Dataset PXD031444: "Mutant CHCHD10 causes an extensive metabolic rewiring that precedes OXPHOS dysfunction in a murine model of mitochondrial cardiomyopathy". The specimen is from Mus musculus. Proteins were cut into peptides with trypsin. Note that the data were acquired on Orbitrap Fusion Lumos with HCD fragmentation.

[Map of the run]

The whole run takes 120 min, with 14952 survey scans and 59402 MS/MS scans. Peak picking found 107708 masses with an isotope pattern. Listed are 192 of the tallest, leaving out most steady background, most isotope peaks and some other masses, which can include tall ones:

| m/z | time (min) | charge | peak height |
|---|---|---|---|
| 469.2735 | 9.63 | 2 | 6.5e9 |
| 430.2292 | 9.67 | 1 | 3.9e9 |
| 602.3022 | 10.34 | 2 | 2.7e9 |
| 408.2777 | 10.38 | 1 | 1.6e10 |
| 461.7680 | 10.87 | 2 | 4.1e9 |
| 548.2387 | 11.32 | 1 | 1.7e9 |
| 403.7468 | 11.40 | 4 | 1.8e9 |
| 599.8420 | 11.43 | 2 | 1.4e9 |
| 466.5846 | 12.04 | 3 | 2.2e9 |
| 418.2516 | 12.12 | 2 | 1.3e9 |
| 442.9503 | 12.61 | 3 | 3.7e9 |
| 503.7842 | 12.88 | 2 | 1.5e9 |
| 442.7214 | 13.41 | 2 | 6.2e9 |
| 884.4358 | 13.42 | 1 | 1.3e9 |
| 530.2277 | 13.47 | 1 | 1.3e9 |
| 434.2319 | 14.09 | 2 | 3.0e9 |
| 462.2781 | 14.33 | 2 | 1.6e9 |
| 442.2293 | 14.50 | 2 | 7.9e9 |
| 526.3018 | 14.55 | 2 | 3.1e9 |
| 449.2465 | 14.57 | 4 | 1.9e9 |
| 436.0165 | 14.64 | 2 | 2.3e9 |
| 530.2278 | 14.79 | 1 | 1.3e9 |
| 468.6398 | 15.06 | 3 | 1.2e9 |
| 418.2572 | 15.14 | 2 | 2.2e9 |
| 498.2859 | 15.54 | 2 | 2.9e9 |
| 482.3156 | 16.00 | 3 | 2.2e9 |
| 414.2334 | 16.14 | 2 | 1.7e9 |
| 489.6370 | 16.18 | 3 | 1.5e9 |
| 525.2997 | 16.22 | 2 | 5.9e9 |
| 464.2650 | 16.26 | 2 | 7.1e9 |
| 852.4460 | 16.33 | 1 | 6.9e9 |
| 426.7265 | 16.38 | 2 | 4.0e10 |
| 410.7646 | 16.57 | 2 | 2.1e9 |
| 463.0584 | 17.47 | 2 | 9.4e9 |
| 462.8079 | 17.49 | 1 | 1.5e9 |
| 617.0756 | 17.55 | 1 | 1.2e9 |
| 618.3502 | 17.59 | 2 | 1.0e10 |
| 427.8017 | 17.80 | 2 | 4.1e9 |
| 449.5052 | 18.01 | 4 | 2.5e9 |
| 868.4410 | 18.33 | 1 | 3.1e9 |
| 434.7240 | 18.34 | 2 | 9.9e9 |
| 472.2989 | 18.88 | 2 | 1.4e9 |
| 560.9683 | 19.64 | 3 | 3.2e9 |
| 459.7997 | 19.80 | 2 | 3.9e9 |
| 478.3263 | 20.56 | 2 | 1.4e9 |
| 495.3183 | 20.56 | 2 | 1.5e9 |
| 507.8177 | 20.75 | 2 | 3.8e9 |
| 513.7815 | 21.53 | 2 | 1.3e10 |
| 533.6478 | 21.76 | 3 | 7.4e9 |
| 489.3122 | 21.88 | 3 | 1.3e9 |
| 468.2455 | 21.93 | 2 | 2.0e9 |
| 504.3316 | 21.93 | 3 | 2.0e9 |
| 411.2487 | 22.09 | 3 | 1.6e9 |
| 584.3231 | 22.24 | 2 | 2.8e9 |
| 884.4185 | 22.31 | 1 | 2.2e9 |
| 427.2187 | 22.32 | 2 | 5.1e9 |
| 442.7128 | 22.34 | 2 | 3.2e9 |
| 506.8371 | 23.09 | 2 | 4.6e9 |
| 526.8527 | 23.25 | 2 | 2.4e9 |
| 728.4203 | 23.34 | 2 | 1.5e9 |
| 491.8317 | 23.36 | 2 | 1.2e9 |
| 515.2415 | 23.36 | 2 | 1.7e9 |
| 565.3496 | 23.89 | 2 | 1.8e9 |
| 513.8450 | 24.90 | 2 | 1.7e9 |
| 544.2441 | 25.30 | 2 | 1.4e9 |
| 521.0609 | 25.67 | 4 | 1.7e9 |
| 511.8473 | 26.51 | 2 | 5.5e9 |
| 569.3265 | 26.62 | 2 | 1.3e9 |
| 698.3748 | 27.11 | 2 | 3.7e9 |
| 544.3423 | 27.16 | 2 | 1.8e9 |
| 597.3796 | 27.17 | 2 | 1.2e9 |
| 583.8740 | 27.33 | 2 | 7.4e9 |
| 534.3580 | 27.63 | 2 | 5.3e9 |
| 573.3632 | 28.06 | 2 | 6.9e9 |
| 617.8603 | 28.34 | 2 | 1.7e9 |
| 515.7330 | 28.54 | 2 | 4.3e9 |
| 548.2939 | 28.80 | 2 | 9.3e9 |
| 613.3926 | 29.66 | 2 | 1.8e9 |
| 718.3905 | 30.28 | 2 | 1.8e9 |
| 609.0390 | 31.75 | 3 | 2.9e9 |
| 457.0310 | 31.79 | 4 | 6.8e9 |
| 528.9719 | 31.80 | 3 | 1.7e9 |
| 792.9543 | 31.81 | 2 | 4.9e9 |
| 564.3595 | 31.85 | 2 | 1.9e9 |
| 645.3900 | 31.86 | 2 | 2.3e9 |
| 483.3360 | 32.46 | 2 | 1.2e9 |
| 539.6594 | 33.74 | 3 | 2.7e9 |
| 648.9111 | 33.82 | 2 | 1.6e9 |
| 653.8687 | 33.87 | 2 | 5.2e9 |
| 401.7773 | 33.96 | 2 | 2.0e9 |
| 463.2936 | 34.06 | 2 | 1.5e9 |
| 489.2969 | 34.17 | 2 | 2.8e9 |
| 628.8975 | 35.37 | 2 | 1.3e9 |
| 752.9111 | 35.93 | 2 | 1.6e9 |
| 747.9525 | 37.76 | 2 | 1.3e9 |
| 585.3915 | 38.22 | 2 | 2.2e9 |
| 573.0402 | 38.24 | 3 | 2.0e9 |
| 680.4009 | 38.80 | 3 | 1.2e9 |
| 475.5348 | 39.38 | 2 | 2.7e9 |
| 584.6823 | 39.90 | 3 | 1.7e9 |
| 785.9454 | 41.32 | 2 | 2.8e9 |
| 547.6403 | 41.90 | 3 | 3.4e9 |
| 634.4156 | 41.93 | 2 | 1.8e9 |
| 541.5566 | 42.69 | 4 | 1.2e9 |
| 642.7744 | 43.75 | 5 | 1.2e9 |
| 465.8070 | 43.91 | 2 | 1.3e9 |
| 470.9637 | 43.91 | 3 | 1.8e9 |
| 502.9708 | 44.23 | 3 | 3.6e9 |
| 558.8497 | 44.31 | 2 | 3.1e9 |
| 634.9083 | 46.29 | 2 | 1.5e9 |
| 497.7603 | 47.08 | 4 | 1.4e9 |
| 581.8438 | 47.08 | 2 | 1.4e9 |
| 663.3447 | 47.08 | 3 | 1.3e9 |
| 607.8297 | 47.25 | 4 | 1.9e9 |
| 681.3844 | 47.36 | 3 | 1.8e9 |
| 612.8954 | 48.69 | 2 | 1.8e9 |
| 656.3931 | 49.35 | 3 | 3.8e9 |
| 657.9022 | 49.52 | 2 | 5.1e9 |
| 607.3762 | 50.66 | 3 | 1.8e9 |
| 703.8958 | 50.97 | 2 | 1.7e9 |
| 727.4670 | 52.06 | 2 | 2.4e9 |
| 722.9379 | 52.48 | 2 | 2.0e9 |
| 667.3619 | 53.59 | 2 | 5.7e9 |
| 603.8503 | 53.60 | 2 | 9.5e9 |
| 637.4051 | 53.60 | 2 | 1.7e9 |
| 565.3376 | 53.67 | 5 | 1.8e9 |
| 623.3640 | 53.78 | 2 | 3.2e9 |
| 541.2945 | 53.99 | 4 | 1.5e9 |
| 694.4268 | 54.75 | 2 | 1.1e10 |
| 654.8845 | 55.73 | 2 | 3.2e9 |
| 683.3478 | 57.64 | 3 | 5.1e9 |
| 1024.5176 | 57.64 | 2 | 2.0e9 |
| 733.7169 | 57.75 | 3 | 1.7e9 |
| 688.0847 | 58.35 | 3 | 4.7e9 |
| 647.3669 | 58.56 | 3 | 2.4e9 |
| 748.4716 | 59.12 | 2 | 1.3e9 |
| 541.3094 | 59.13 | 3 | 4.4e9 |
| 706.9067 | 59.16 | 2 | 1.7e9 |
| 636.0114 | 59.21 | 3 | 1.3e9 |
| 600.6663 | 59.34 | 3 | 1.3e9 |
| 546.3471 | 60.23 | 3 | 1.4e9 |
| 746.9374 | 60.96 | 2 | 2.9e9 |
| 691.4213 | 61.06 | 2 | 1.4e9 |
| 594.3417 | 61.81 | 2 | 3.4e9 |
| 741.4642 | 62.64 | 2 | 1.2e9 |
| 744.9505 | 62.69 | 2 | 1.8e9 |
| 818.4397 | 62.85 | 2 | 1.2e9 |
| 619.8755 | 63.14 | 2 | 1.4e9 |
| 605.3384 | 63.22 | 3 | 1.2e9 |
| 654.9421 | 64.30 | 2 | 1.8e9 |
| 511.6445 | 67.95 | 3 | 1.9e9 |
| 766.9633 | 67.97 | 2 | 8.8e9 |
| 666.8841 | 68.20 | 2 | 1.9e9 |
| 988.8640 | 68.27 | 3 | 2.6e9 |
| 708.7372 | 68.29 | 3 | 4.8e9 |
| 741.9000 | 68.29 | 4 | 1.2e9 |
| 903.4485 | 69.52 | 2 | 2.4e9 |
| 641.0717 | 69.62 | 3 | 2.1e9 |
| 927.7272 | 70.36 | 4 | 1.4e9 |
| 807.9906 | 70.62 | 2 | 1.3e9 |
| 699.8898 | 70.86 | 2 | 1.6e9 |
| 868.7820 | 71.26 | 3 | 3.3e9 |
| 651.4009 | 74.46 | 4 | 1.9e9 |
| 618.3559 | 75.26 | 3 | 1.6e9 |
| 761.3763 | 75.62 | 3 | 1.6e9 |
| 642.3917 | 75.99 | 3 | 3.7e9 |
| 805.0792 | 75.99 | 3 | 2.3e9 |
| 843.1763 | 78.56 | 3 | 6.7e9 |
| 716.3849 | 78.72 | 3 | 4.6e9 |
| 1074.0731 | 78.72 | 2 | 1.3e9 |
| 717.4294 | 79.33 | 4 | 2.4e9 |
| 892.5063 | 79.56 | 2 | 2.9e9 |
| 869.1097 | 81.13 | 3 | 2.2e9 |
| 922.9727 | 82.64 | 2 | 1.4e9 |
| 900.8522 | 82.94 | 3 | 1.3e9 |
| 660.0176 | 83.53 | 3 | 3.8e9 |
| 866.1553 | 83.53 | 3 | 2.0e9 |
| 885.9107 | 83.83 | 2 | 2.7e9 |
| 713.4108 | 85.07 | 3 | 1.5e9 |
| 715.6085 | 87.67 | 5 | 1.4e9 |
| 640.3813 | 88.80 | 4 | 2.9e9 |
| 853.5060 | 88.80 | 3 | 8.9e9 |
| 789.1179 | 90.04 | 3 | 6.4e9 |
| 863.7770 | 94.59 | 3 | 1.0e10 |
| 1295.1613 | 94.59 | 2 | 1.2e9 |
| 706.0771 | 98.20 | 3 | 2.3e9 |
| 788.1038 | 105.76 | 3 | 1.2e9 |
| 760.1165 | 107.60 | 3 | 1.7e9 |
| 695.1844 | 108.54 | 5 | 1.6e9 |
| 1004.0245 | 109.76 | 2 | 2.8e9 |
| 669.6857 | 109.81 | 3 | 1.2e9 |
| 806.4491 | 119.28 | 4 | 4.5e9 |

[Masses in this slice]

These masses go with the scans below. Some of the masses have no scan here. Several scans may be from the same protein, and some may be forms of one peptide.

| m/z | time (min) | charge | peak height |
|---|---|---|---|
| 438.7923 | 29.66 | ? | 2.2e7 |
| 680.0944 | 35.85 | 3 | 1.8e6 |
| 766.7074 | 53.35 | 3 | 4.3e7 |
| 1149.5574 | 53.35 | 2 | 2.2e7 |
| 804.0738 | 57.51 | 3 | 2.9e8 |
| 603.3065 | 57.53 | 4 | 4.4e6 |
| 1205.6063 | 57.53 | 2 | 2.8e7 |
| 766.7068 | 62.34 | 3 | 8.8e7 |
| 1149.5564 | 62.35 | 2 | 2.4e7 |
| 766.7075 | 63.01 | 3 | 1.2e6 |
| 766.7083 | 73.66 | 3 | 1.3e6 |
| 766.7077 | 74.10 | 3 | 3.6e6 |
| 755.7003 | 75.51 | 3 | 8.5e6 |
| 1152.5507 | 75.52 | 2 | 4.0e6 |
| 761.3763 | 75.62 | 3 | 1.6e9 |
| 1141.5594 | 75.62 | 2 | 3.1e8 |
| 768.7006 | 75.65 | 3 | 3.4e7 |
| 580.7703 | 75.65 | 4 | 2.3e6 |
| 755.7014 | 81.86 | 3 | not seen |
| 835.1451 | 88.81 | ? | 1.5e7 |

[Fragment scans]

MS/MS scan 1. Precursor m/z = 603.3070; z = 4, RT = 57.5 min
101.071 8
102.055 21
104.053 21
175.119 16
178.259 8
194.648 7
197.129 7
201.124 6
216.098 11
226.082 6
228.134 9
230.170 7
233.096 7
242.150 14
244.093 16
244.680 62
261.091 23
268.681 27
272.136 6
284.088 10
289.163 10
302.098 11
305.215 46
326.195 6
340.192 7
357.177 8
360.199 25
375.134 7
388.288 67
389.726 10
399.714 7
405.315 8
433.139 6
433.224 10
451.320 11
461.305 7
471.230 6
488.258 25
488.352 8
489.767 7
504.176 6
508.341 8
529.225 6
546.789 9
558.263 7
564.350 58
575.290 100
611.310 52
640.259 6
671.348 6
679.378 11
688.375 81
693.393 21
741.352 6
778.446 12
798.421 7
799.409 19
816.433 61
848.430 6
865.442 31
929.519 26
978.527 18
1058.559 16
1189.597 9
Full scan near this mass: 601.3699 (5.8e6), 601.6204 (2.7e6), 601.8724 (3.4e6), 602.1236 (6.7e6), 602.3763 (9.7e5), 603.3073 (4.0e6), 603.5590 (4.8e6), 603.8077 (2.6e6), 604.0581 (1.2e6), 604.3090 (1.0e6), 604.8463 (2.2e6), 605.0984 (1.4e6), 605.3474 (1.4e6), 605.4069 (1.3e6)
Annotated peaks:
175.119,y1
289.163,y2
360.199,y3
488.258,y4
575.290,y5
688.375,y6
816.433,y7
929.519,y8
1058.559,y9
1189.597,y10
564.350,b2
693.393,b3
865.442,b5
433.224,b5++
978.527,b6
489.767,b6++
546.789,b7++
611.310,b8++
741.352,b10++
272.136,y2-NH3
471.230,y4-NH3
558.263,y5-NH3
671.348,y6-NH3
798.421,y7-H2O
799.409,y7-NH3
399.714,y7-H2O++
405.315,a1
201.124,internal-LS
216.098,internal-SQ
226.082,internal-NE-H2O
228.134,internal-LN
233.096,internal-ME-CO
242.150,internal-IQ
244.093,internal-NE
261.091,internal-ME
284.088,internal-EGD-H2O
302.098,internal-EGD
357.177,internal-LNE
375.134,internal-NEM
433.139,internal-MEGD
504.176,internal-NEME
101.071,immonium Q
102.055,immonium E
104.053,immonium M
305.215,intact tag
Suggested sequence: K(+304.21)MEGDLNEMEIQLSQANR
Estimated probability: 95%
Protein: Myosin-6 (Myh6, Q02566)

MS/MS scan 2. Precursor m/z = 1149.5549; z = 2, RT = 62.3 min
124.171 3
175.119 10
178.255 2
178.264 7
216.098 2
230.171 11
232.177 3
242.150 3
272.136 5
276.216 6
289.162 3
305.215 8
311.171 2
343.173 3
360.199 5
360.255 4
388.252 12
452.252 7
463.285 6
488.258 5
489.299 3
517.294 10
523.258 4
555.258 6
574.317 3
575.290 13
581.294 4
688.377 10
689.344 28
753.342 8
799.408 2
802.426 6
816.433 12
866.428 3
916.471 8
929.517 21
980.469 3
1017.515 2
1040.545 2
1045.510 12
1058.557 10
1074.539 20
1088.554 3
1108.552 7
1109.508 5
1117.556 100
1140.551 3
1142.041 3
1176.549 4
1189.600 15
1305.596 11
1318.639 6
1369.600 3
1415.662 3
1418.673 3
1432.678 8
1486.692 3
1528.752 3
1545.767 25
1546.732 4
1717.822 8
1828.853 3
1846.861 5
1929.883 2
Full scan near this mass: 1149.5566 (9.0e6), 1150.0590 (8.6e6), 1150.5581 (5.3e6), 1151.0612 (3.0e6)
Against scan 1, the neutral mass is about 112.10 Da lighter. Shared peaks include that scan's y3, y4, y5, y6, y7, y8, y9 and y10. Shifted by that mass: that scan's b2 to 452.252 (b1 here), b3 to 581.294 (b2 here), b5 to 753.342 (b4 here), b6 to 866.428 (b5 here).
Annotated peaks:
175.119,y1
289.162,y2
360.199,y3
488.258,y4
575.290,y5
688.377,y6
816.433,y7
929.517,y8
1058.557,y9
1189.600,y10
1318.639,y11
1432.678,y12
1545.767,y13
1717.822,y15
1846.861,y16
452.252,b1
581.294,b2
753.342,b4
866.428,b5
980.469,b6
1109.508,b7
1369.600,b9
272.136,y2-NH3
343.173,y3-NH3
799.408,y7-NH3
1040.545,y9-H2O
1415.662,y12-NH3
1528.752,y13-NH3
1828.853,y16-H2O
517.294,b2-CH4SO
574.317,b3-CH4SO
689.344,b4-CH4SO
802.426,b5-CH4SO
916.471,b6-CH4SO
1045.510,b7-CH4SO
1176.549,b8-CH4SO
1305.596,b9-CH4SO
1418.673,b10-CH4SO
1546.732,b11-CH4SO
1117.556,precursor-CH4SO++
1140.551,precursor-H2O++
216.098,internal-SQ
242.150,internal-IQ
305.215,intact tag
Suggested sequence: (+304.21)-M(+15.99)EGDLNEMEIQLSQANR
Estimated probability: 99%
Protein: Myosin-6 (Myh6, Q02566)

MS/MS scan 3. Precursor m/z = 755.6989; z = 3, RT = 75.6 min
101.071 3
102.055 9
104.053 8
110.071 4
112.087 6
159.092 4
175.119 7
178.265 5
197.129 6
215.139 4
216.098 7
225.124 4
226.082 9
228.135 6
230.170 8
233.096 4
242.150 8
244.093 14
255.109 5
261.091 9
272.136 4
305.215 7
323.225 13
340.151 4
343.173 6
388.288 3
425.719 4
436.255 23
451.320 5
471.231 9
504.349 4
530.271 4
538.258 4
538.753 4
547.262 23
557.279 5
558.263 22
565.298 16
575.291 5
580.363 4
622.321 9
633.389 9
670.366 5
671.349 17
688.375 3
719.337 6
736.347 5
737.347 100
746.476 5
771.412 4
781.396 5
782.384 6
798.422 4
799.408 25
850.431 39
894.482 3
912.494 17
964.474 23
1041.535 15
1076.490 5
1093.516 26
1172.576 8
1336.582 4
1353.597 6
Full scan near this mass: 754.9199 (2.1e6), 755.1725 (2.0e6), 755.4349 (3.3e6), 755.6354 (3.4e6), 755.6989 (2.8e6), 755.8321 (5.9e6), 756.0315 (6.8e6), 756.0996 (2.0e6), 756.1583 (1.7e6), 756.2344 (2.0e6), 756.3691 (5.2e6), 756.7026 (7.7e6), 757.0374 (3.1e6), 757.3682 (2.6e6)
Annotated peaks: -
Suggested sequence: no reliable match

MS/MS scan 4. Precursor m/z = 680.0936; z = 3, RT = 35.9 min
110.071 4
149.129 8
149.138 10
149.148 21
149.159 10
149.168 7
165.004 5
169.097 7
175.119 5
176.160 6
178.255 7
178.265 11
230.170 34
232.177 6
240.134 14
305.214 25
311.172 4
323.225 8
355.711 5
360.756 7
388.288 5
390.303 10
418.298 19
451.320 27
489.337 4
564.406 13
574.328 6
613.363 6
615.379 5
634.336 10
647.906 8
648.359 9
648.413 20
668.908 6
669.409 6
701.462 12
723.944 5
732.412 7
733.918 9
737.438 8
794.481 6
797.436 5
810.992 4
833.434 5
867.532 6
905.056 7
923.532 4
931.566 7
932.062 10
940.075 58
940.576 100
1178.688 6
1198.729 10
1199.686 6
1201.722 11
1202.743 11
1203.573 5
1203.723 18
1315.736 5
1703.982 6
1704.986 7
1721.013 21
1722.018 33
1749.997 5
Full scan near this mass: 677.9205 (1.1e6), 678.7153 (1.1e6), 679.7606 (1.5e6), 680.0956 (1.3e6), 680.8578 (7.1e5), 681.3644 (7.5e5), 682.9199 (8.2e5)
Annotated peaks:
451.320,y1
564.406,y2
701.462,y3
418.298,b1
489.337,b2
668.908,b7++
737.438,b8++
390.303,a1
110.071,immonium H
305.214,intact tag
669.409,b7++ iso1
Suggested sequence: (+304.21)-IASEAQK(+304.21)HLK(+304.21) picked at isotope +1
Estimated probability: 75%
Protein: Myosin-6 (Myh6, Q02566), if the peptide is right

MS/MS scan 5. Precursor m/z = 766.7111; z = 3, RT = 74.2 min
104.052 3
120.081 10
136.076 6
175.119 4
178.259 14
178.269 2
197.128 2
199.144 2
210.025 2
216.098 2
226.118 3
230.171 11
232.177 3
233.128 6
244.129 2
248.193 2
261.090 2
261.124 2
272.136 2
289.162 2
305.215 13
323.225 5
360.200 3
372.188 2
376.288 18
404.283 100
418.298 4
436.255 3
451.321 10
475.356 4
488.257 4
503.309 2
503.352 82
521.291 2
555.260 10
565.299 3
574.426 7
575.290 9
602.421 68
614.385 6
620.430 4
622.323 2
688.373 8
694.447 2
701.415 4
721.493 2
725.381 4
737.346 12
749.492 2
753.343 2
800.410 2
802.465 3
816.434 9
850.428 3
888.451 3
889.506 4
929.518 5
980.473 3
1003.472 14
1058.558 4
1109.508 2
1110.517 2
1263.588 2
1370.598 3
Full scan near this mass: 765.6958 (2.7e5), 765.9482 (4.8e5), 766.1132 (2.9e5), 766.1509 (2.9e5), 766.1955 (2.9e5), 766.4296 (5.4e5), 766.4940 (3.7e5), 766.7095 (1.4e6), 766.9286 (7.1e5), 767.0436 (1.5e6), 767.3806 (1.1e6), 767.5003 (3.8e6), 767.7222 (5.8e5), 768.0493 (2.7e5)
Same neutral mass as scan 2, at another charge, but 12 min later. A modification may sit on another residue here, which would move the fragments between the two sites. The peaks in common include that scan's y2, y3, y4, y5, y6, y7, y8 and y9.
Annotated peaks:
175.119,y1
289.162,y2
360.200,y3
488.257,y4
575.290,y5
688.373,y6
816.434,y7
929.518,y8
1058.558,y9
436.255,b1
565.299,b2
622.323,b3
737.346,b4
850.428,b5
272.136,y2-NH3
104.052,immonium M
305.215,intact tag
Suggested sequence: (+304.21)-MEGDLNEM(+15.99)EIQLSQANR
Estimated probability: 90%
Protein: Myosin-6 (Myh6, Q02566)

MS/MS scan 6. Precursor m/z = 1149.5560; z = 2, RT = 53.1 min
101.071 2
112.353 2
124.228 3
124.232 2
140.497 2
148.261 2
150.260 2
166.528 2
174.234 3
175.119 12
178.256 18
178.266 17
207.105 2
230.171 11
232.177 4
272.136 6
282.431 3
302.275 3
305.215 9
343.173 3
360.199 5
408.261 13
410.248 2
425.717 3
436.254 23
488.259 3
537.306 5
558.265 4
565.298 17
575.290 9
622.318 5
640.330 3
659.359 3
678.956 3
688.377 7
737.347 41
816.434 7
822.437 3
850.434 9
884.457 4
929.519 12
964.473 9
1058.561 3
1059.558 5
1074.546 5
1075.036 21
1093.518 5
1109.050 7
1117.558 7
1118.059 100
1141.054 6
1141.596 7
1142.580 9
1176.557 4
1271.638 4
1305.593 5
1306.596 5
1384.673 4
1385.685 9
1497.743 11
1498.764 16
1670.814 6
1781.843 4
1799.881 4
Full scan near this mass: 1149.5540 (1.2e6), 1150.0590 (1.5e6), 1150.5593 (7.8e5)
The same precursor as scan 2, but 9 min earlier. A modification may sit on another residue here, which would move the fragments between the two sites. Recurring here: that scan's y1, y3, y4, y5, y6, y7, y8 and y9.
Annotated peaks:
175.119,y1
360.199,y3
488.259,y4
575.290,y5
688.377,y6
816.434,y7
929.519,y8
1058.561,y9
436.254,b1
565.298,b2
622.318,b3
737.347,b4
850.434,b5
964.473,b6
1093.518,b7
272.136,y2-NH3
343.173,y3-NH3
558.265,y5-NH3
1141.596,y10-CH4SO
1176.557,b8-CH4SO
1305.593,b9-CH4SO
408.261,a1
537.306,a2
822.437,a5
1117.558,precursor-CH4SO++
1141.054,precursor-NH3++
101.071,immonium Q
305.215,intact tag
1306.596,b9-CH4SO iso1
Suggested sequence: (+304.21)-MEGDLNEM(+15.99)EIQLSQANR
Estimated probability: 99%
Protein: Myosin-6 (Myh6, Q02566)

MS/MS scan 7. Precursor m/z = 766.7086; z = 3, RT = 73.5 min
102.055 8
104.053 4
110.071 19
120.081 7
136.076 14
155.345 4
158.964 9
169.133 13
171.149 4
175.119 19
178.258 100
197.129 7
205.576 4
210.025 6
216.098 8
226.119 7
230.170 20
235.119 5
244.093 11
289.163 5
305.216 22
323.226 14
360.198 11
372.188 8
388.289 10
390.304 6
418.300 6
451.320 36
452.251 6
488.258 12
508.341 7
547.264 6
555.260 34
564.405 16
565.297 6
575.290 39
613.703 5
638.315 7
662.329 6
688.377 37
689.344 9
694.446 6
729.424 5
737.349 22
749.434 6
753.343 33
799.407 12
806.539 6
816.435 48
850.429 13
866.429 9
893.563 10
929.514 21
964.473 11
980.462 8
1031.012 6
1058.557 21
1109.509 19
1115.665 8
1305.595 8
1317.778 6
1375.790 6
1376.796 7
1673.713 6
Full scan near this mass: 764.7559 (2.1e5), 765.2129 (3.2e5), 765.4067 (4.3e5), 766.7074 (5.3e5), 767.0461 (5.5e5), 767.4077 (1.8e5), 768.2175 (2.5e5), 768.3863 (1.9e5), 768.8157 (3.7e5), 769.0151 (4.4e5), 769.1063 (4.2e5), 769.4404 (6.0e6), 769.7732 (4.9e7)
The same neutral mass as scan 6, at another charge, but 20 min later. A modification may sit on another residue here, which would move the fragments between the two sites. Shared peaks include scan 6's y1, y3, y4, y5, y6, y7, y8 and y9.
Annotated peaks:
175.119,y1
289.163,y2
360.198,y3
488.258,y4
575.290,y5
688.377,y6
816.435,y7
929.514,y8
1058.557,y9
452.251,b1
638.315,b3
753.343,b4
866.429,b5
980.462,b6
1109.509,b7
799.407,y7-NH3
689.344,b4-CH4SO
1305.595,b9-CH4SO
102.055,immonium E
104.053,immonium M
305.216,intact tag
Suggested sequence: (+304.21)-M(+15.99)EGDLNEMEIQLSQANR
Estimated probability: 98%
Protein: Myosin-6 (Myh6, Q02566)

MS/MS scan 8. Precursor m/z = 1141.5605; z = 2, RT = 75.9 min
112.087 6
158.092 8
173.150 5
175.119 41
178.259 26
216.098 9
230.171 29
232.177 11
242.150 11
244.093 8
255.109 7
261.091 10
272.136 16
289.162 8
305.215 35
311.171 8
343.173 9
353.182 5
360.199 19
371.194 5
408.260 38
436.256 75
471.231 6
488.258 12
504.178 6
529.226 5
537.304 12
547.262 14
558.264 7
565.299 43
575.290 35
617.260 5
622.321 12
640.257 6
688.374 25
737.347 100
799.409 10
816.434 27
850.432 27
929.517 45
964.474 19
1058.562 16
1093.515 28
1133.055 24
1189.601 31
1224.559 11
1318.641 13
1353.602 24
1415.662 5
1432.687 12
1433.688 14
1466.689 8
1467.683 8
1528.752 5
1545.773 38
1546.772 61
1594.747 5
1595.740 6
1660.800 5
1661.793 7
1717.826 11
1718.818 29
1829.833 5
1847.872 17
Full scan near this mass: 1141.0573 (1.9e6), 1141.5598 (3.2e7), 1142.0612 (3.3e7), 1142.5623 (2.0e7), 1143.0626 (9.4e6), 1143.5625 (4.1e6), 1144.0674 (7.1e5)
Compared with scan 2, the neutral mass is about 15.99 Da lighter. Shared peaks include scan 2's y7, y8, y9, y10, y11, y12, y13 and y15. Shifted by that mass: scan 2's b1 to 436.256, b2 to 565.299, b4 to 737.347, b5 to 850.432, b6 to 964.474.
Annotated peaks:
175.119,y1
289.162,y2
360.199,y3
488.258,y4
575.290,y5
688.374,y6
816.434,y7
929.517,y8
1058.562,y9
1189.601,y10
1318.641,y11
1432.687,y12
1545.773,y13
1660.800,y14
1717.826,y15
436.256,b1
565.299,b2
622.321,b3
737.347,b4
850.432,b5
964.474,b6
1093.515,b7
1224.559,b8
1353.602,b9
1466.689,b10
1594.747,b11
158.092,y1-NH3
272.136,y2-NH3
343.173,y3-NH3
471.231,y4-NH3
558.264,y5-NH3
799.409,y7-NH3
1415.662,y12-NH3
1528.752,y13-NH3
1829.833,y16-NH3
408.260,a1
537.304,a2
1133.055,precursor-NH3++
216.098,internal-SQ
242.150,internal-IQ
244.093,internal-NE
261.091,internal-EM
353.182,internal-EIQ-H2O
371.194,internal-EIQ
504.178,internal-NEME
112.087,immonium R-NH3
305.215,intact tag
1433.688,y12 iso1
1467.683,b10 iso1
1546.772,y13 iso1
1595.740,b11 iso1
1661.793,y14 iso1
Suggested sequence: (+304.21)-MEGDLNEMEIQLSQANR
Estimated probability: 99%
Protein: Myosin-6 (Myh6, Q02566)

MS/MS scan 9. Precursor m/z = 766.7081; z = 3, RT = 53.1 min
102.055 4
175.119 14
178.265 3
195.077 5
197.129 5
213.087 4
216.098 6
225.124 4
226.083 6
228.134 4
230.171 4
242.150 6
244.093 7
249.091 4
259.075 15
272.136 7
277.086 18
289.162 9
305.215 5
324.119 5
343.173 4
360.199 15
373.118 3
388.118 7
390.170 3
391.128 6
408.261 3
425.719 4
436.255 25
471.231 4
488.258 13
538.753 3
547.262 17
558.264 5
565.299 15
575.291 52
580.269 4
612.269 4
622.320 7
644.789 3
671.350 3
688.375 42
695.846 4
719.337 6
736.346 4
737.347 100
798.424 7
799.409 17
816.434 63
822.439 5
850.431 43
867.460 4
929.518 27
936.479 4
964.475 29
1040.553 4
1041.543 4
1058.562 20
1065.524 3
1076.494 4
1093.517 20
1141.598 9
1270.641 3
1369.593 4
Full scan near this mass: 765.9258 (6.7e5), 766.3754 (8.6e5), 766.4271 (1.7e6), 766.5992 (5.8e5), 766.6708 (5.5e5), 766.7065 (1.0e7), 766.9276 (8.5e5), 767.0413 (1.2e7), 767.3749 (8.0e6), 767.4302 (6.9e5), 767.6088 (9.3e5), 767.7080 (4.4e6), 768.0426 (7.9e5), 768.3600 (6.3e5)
Same precursor as scan 7, but 20 min earlier. A modification may sit on another residue here, which would move the fragments between the two sites. The peaks in common include that scan's y2, y3, y4, y5, y6, y7, y8 and y9.
Annotated peaks:
175.119,y1
289.162,y2
360.199,y3
488.258,y4
575.291,y5
688.375,y6
816.434,y7
929.518,y8
1058.562,y9
436.255,b1
565.299,b2
622.320,b3
737.347,b4
850.431,b5
964.475,b6
1093.517,b7
1369.593,b9
272.136,y2-NH3
343.173,y3-NH3
471.231,y4-NH3
558.264,y5-NH3
671.350,y6-NH3
798.424,y7-H2O
799.409,y7-NH3
1040.553,y9-H2O
1041.543,y9-NH3
1141.598,y10-CH4SO
1270.641,y11-CH4SO
719.337,b4-H2O
1076.494,b7-NH3
408.261,a1
822.439,a5
936.479,a6
1065.524,a7
216.098,internal-SQ
226.083,internal-NE-H2O
228.134,internal-LN
242.150,internal-IQ
244.093,internal-NE
249.091,internal-EM(+15.99)-CO
259.075,internal-EM(+15.99)-H2O
277.086,internal-EM(+15.99)
373.118,internal-NEM(+15.99)-H2O
390.170,internal-M(+15.99)EI
391.128,internal-NEM(+15.99)
102.055,immonium E
305.215,intact tag
Suggested sequence: (+304.21)-MEGDLNEM(+15.99)EIQLSQANR
Estimated probability: 99%
Protein: Myosin-6 (Myh6, Q02566)

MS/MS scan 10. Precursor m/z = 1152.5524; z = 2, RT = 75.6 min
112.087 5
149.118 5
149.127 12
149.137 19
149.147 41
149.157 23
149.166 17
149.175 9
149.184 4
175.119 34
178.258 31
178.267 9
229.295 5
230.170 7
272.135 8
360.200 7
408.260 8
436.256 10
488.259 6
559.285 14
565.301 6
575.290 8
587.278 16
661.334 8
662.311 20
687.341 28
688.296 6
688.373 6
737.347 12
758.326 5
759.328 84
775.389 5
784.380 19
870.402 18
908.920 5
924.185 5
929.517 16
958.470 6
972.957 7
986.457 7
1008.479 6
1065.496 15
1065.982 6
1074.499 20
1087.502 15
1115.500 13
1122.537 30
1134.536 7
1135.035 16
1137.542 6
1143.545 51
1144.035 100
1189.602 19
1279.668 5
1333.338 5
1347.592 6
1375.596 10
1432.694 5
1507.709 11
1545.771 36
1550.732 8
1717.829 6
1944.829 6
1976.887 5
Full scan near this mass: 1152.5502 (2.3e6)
Compared with scan 8, the neutral mass is about 21.98 Da heavier. Recurring here: scan 8's y4, y5, y6, y8, y10, y12, y13 and y15. Shifted by that mass: that scan's b2 to 587.278, b4 to 759.328, b6 to 986.457, b7 to 1115.500.
Annotated peaks:
175.119,y1
360.200,y3
488.259,y4
575.290,y5
688.373,y6
929.517,y8
1189.602,y10
1432.694,y12
1545.771,y13
1717.829,y15
436.256,b1
587.278,b2
759.328,b4
986.457,b6
1115.500,b7
272.135,y2-NH3
408.260,a1
559.285,a2
1087.502,a7
1143.545,precursor-H2O++
1144.035,precursor-NH3++
112.087,immonium R-NH3
Suggested sequence: (+304.21)-MEGDLNEMEIQLSQANR, carrying a sodium ion in place of a proton (+21.982 Da) at an undetermined site
Estimated probability: 90%
Protein: Myosin-6 (Myh6, Q02566)

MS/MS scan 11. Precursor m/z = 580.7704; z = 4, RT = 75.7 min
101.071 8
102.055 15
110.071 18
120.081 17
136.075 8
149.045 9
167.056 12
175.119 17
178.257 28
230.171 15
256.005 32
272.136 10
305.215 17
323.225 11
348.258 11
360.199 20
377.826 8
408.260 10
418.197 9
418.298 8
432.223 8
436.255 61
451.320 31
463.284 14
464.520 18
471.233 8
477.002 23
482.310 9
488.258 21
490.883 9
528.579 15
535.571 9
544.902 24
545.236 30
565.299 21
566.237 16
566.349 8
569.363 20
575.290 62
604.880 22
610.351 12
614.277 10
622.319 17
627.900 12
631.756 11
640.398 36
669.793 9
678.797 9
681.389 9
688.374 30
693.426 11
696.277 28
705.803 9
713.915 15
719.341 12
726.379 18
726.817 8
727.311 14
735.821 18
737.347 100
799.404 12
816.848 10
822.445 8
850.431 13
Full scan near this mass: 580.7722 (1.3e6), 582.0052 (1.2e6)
Relative to scan 8, this peptide measures about 37.95 Da heavier. The peaks in common include scan 8's b3, b4, b5, y1, y3, y4, y5 and y6.
Annotated peaks:
175.119,y1
360.199,y3
488.258,y4
575.290,y5
688.374,y6
678.797,y11++
735.821,y12++
436.255,b1
565.299,b2
622.319,b3
737.347,b4
850.431,b5
272.136,y2-NH3
471.233,y4-NH3
799.404,y7-NH3
669.793,y11-H2O++
726.817,y12-H2O++
727.311,y12-NH3++
719.341,b4-H2O
408.260,a1
101.071,immonium Q
102.055,immonium E
305.215,intact tag
Suggested sequence: (+304.21)-MEGDLNEMEIQLSQANR with a calcium ion in place of two protons (+37.947 Da) (unlocalised)
Estimated probability: 90%
Protein: Myosin-6 (Myh6, Q02566)

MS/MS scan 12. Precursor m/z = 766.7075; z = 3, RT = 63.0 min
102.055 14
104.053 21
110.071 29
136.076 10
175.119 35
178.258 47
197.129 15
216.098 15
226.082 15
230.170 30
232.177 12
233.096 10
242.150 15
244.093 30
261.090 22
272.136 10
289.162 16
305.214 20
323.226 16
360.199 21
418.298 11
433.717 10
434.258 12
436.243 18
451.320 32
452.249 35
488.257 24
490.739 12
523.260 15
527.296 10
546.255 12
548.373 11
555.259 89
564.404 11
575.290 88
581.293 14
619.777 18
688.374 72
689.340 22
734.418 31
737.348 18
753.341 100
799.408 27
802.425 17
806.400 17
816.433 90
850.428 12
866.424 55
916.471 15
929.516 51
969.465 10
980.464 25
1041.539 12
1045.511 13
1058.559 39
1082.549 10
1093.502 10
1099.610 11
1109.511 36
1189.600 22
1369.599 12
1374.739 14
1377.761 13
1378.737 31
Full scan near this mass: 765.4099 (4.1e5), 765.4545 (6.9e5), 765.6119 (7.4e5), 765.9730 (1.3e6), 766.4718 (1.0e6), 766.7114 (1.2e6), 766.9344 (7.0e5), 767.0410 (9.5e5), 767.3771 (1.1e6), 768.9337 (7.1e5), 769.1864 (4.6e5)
Same precursor as scan 9, but 10 min later. A modification may sit on another residue here, which would move the fragments between the two sites. Recurring here: that scan's y2, y3, y4, y5, y6, y7, y8 and y9.
Annotated peaks:
175.119,y1
289.162,y2
360.199,y3
488.257,y4
575.290,y5
688.374,y6
816.433,y7
929.516,y8
1058.559,y9
1189.600,y10
452.249,b1
581.293,b2
753.341,b4
866.424,b5
980.464,b6
1109.511,b7
1369.599,b9
272.136,y2-NH3
799.408,y7-NH3
1041.539,y9-NH3
689.340,b4-CH4SO
802.425,b5-CH4SO
916.471,b6-CH4SO
1045.511,b7-CH4SO
216.098,internal-SQ
226.082,internal-NE-H2O
233.096,internal-EM-CO
242.150,internal-IQ
244.093,internal-NE
261.090,internal-EM
102.055,immonium E
104.053,immonium M
305.214,intact tag
Suggested sequence: (+304.21)-M(+15.99)EGDLNEMEIQLSQANR
Estimated probability: 99%
Protein: Myosin-6 (Myh6, Q02566)

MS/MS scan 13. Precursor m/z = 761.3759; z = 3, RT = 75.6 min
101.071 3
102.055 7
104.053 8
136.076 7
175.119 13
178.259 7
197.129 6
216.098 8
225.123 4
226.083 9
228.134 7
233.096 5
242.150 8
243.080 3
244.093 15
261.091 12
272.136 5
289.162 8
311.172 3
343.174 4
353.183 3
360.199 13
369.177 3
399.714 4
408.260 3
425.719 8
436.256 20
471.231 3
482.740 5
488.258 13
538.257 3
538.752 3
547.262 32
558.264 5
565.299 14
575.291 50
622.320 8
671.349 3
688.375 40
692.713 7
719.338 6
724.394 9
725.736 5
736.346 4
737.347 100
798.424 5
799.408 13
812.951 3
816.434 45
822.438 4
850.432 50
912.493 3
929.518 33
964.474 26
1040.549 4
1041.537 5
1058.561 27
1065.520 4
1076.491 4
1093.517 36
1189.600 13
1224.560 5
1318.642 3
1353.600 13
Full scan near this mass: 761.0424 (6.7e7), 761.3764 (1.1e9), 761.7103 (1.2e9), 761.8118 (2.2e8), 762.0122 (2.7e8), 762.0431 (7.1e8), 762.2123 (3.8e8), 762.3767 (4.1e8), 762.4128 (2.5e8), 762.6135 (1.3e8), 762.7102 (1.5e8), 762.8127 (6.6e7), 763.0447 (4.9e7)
The same neutral mass as scan 8, in a different charge state and at about the same time. Shared peaks include that scan's y4, y5, y6, y7, y8, y9, y10 and y11.
Annotated peaks:
175.119,y1
289.162,y2
360.199,y3
488.258,y4
575.291,y5
688.375,y6
816.434,y7
929.518,y8
1058.561,y9
1189.600,y10
1318.642,y11
436.256,b1
565.299,b2
622.320,b3
737.347,b4
850.432,b5
964.474,b6
1093.517,b7
1224.560,b8
1353.600,b9
272.136,y2-NH3
343.174,y3-NH3
471.231,y4-NH3
558.264,y5-NH3
671.349,y6-NH3
798.424,y7-H2O
799.408,y7-NH3
399.714,y7-H2O++
912.493,y8-NH3
1040.549,y9-H2O
1041.537,y9-NH3
719.338,b4-H2O
1076.491,b7-NH3
408.260,a1
822.438,a5
1065.520,a7
216.098,internal-SQ
226.083,internal-NE-H2O
228.134,internal-LN
233.096,internal-EM-CO
242.150,internal-IQ
243.080,internal-EM-H2O
244.093,internal-NE
261.091,internal-EM
101.071,immonium Q
102.055,immonium E
104.053,immonium M
Suggested sequence: (+304.21)-MEGDLNEMEIQLSQANR
Estimated probability: 99%
Protein: Myosin-6 (Myh6, Q02566)

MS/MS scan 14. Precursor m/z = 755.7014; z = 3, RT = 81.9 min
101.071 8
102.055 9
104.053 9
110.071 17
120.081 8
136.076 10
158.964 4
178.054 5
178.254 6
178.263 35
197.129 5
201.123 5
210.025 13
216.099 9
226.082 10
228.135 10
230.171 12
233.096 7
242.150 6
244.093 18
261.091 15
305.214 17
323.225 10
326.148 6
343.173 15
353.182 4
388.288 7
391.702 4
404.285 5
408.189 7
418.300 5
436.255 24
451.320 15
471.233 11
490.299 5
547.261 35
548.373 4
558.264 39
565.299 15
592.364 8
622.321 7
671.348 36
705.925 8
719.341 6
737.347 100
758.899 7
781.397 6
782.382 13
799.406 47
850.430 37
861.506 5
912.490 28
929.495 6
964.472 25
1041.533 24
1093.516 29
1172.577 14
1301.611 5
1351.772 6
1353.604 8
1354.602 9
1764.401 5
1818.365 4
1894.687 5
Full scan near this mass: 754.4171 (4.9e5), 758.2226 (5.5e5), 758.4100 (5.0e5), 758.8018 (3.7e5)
Compared with scan 13, this peptide measures about 17.02 Da lighter. Shared peaks include that scan's b1, b2, b3, b4, b5, b6, b7 and b9. Moved by the same mass: scan 13's y3 to 343.173, y4 to 471.233, y5 to 558.264, y6 to 671.348, y7 to 799.406.
Annotated peaks:
343.173,y3
471.233,y4
558.264,y5
671.348,y6
799.406,y7
912.490,y8
1041.533,y9
1172.577,y10
1301.611,y11
436.255,b1
565.299,b2
622.321,b3
737.347,b4
850.430,b5
964.472,b6
1093.516,b7
1353.604,b9
326.148,y3-NH3
781.397,y7-H2O
782.382,y7-NH3
719.341,b4-H2O
201.123,internal-LS
216.099,internal-SQ
226.082,internal-NE-H2O
228.135,internal-LN
233.096,internal-EM-CO
242.150,internal-IQ
244.093,internal-NE
261.091,internal-EM
101.071,immonium Q
102.055,immonium E
104.053,immonium M
305.214,intact tag
1354.602,b9 iso1
Suggested sequence: (+304.21)-MEGDLNEMEIQLSQAN(-17.03)R
Estimated probability: 70%
Protein: Myosin-6 (Myh6, Q02566), if the peptide is right

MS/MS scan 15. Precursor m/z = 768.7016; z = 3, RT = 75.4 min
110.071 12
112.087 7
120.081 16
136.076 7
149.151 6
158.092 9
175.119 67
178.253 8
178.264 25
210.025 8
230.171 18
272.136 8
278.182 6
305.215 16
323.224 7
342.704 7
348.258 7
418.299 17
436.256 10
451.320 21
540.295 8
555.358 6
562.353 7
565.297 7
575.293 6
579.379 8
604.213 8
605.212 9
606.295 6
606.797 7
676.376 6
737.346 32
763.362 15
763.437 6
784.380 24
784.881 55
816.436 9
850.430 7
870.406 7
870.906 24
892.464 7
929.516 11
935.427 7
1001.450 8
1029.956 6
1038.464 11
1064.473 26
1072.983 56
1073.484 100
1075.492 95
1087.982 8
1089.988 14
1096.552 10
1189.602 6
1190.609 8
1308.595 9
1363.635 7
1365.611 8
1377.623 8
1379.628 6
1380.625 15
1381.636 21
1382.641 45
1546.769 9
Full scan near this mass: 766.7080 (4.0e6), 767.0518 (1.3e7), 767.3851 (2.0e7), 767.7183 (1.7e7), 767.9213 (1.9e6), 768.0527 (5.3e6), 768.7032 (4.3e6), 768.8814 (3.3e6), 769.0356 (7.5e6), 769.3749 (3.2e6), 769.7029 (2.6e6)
Same neutral mass as scan 10, in a different charge state and at about the same time. A modification may sit on another residue here, which would move the fragments between the two sites. The peaks in common include scan 10's b1, y1, y5, y8 and y10.
Annotated peaks:
175.119,y1
575.293,y5
816.436,y7
929.516,y8
1189.602,y10
784.380,y13++
870.406,y15++
436.256,b1
565.297,b2
737.346,b4
850.430,b5
158.092,y1-NH3
272.136,y2-NH3
112.087,immonium R-NH3
305.215,intact tag
1190.609,y10 iso1
Suggested sequence: (+304.21)-MEGDLNEMEIQLSQANR with a sodium ion in place of a proton (+21.982 Da) (unlocalised)
Estimated probability: 90%
Protein: Myosin-6 (Myh6, Q02566)

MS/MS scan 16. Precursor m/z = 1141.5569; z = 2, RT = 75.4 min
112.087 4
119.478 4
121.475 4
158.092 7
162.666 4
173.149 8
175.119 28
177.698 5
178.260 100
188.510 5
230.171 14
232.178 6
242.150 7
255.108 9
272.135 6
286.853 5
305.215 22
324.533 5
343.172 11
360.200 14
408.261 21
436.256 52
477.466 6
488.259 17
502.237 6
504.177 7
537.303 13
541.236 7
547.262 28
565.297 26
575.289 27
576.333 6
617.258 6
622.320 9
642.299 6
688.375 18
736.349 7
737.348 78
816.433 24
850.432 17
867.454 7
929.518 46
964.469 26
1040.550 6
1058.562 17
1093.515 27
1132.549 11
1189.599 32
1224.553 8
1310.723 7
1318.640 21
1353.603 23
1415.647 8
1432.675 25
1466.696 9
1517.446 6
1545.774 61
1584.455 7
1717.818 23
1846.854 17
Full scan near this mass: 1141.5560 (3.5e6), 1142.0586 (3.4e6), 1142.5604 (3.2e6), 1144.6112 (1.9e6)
The same neutral mass as scan 13, in a different charge state and at about the same time. Recurring here: scan 13's y4, y5, y6, y7, y8, y9, y10 and y11.
Annotated peaks:
175.119,y1
360.200,y3
488.259,y4
575.289,y5
688.375,y6
816.433,y7
929.518,y8
1058.562,y9
1189.599,y10
1318.640,y11
1432.675,y12
1545.774,y13
1717.818,y15
1846.854,y16
436.256,b1
565.297,b2
622.320,b3
737.348,b4
850.432,b5
964.469,b6
1093.515,b7
1224.553,b8
1353.603,b9
1466.696,b10
158.092,y1-NH3
272.135,y2-NH3
343.172,y3-NH3
1040.550,y9-H2O
1415.647,y12-NH3
408.261,a1
537.303,a2
1132.549,precursor-H2O++
242.150,internal-IQ
502.237,internal-MEIQ
504.177,internal-NEME
112.087,immonium R-NH3
305.215,intact tag
Suggested sequence: (+304.21)-MEGDLNEMEIQLSQANR
Estimated probability: 99%
Protein: Myosin-6 (Myh6, Q02566)

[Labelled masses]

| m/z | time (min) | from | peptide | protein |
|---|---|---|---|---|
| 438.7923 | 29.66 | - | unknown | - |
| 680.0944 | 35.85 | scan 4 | (+304.21)-IASEAQK(+304.21)HLK(+304.21) picked at isotope +1 (uncertain) | Myh6, if the peptide is right |
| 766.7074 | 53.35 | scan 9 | (+304.21)-MEGDLNEM(+15.99)EIQLSQANR | Myh6 |
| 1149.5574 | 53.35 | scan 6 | (+304.21)-MEGDLNEM(+15.99)EIQLSQANR | Myh6 |
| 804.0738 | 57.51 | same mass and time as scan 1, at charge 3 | K(+304.21)MEGDLNEMEIQLSQANR | Myh6 |
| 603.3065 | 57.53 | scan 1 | K(+304.21)MEGDLNEMEIQLSQANR | Myh6 |
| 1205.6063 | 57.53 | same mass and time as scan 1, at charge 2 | K(+304.21)MEGDLNEMEIQLSQANR | Myh6 |
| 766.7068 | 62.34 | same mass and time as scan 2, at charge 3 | (+304.21)-M(+15.99)EGDLNEMEIQLSQANR | Myh6 |
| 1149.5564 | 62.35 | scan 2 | (+304.21)-M(+15.99)EGDLNEMEIQLSQANR | Myh6 |
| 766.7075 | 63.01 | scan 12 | (+304.21)-M(+15.99)EGDLNEMEIQLSQANR | Myh6 |
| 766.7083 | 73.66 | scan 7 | (+304.21)-M(+15.99)EGDLNEMEIQLSQANR | Myh6 |
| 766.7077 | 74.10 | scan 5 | (+304.21)-MEGDLNEM(+15.99)EIQLSQANR | Myh6 |
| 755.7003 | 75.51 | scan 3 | unknown | - |
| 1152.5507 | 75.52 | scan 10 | (+304.21)-MEGDLNEMEIQLSQANR plus a sodium ion in place of a proton (+21.982 Da), site not determined | Myh6 |
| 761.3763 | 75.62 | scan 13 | (+304.21)-MEGDLNEMEIQLSQANR | Myh6 |
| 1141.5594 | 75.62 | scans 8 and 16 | (+304.21)-MEGDLNEMEIQLSQANR | Myh6 |
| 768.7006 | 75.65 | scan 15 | (+304.21)-MEGDLNEMEIQLSQANR and a sodium ion in place of a proton (+21.982 Da), position not fixed by the fragments | Myh6 |
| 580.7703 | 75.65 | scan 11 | (+304.21)-MEGDLNEMEIQLSQANR plus a calcium ion in place of two protons (+37.947 Da), site not determined | Myh6 |
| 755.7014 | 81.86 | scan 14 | (+304.21)-MEGDLNEMEIQLSQAN(-17.03)R (uncertain) | Myh6, if the peptide is right |
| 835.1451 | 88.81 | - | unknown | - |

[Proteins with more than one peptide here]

- Scans 1, 2, 5, 6, 7, 8, 9, 10, 11, 12, 13, 15 and 16: 2 peptides of Myosin-6 (Myh6, Q02566). These scans cover residues 1619-1636 of its 1938 residues. Scans 4 and 14 may belong here too.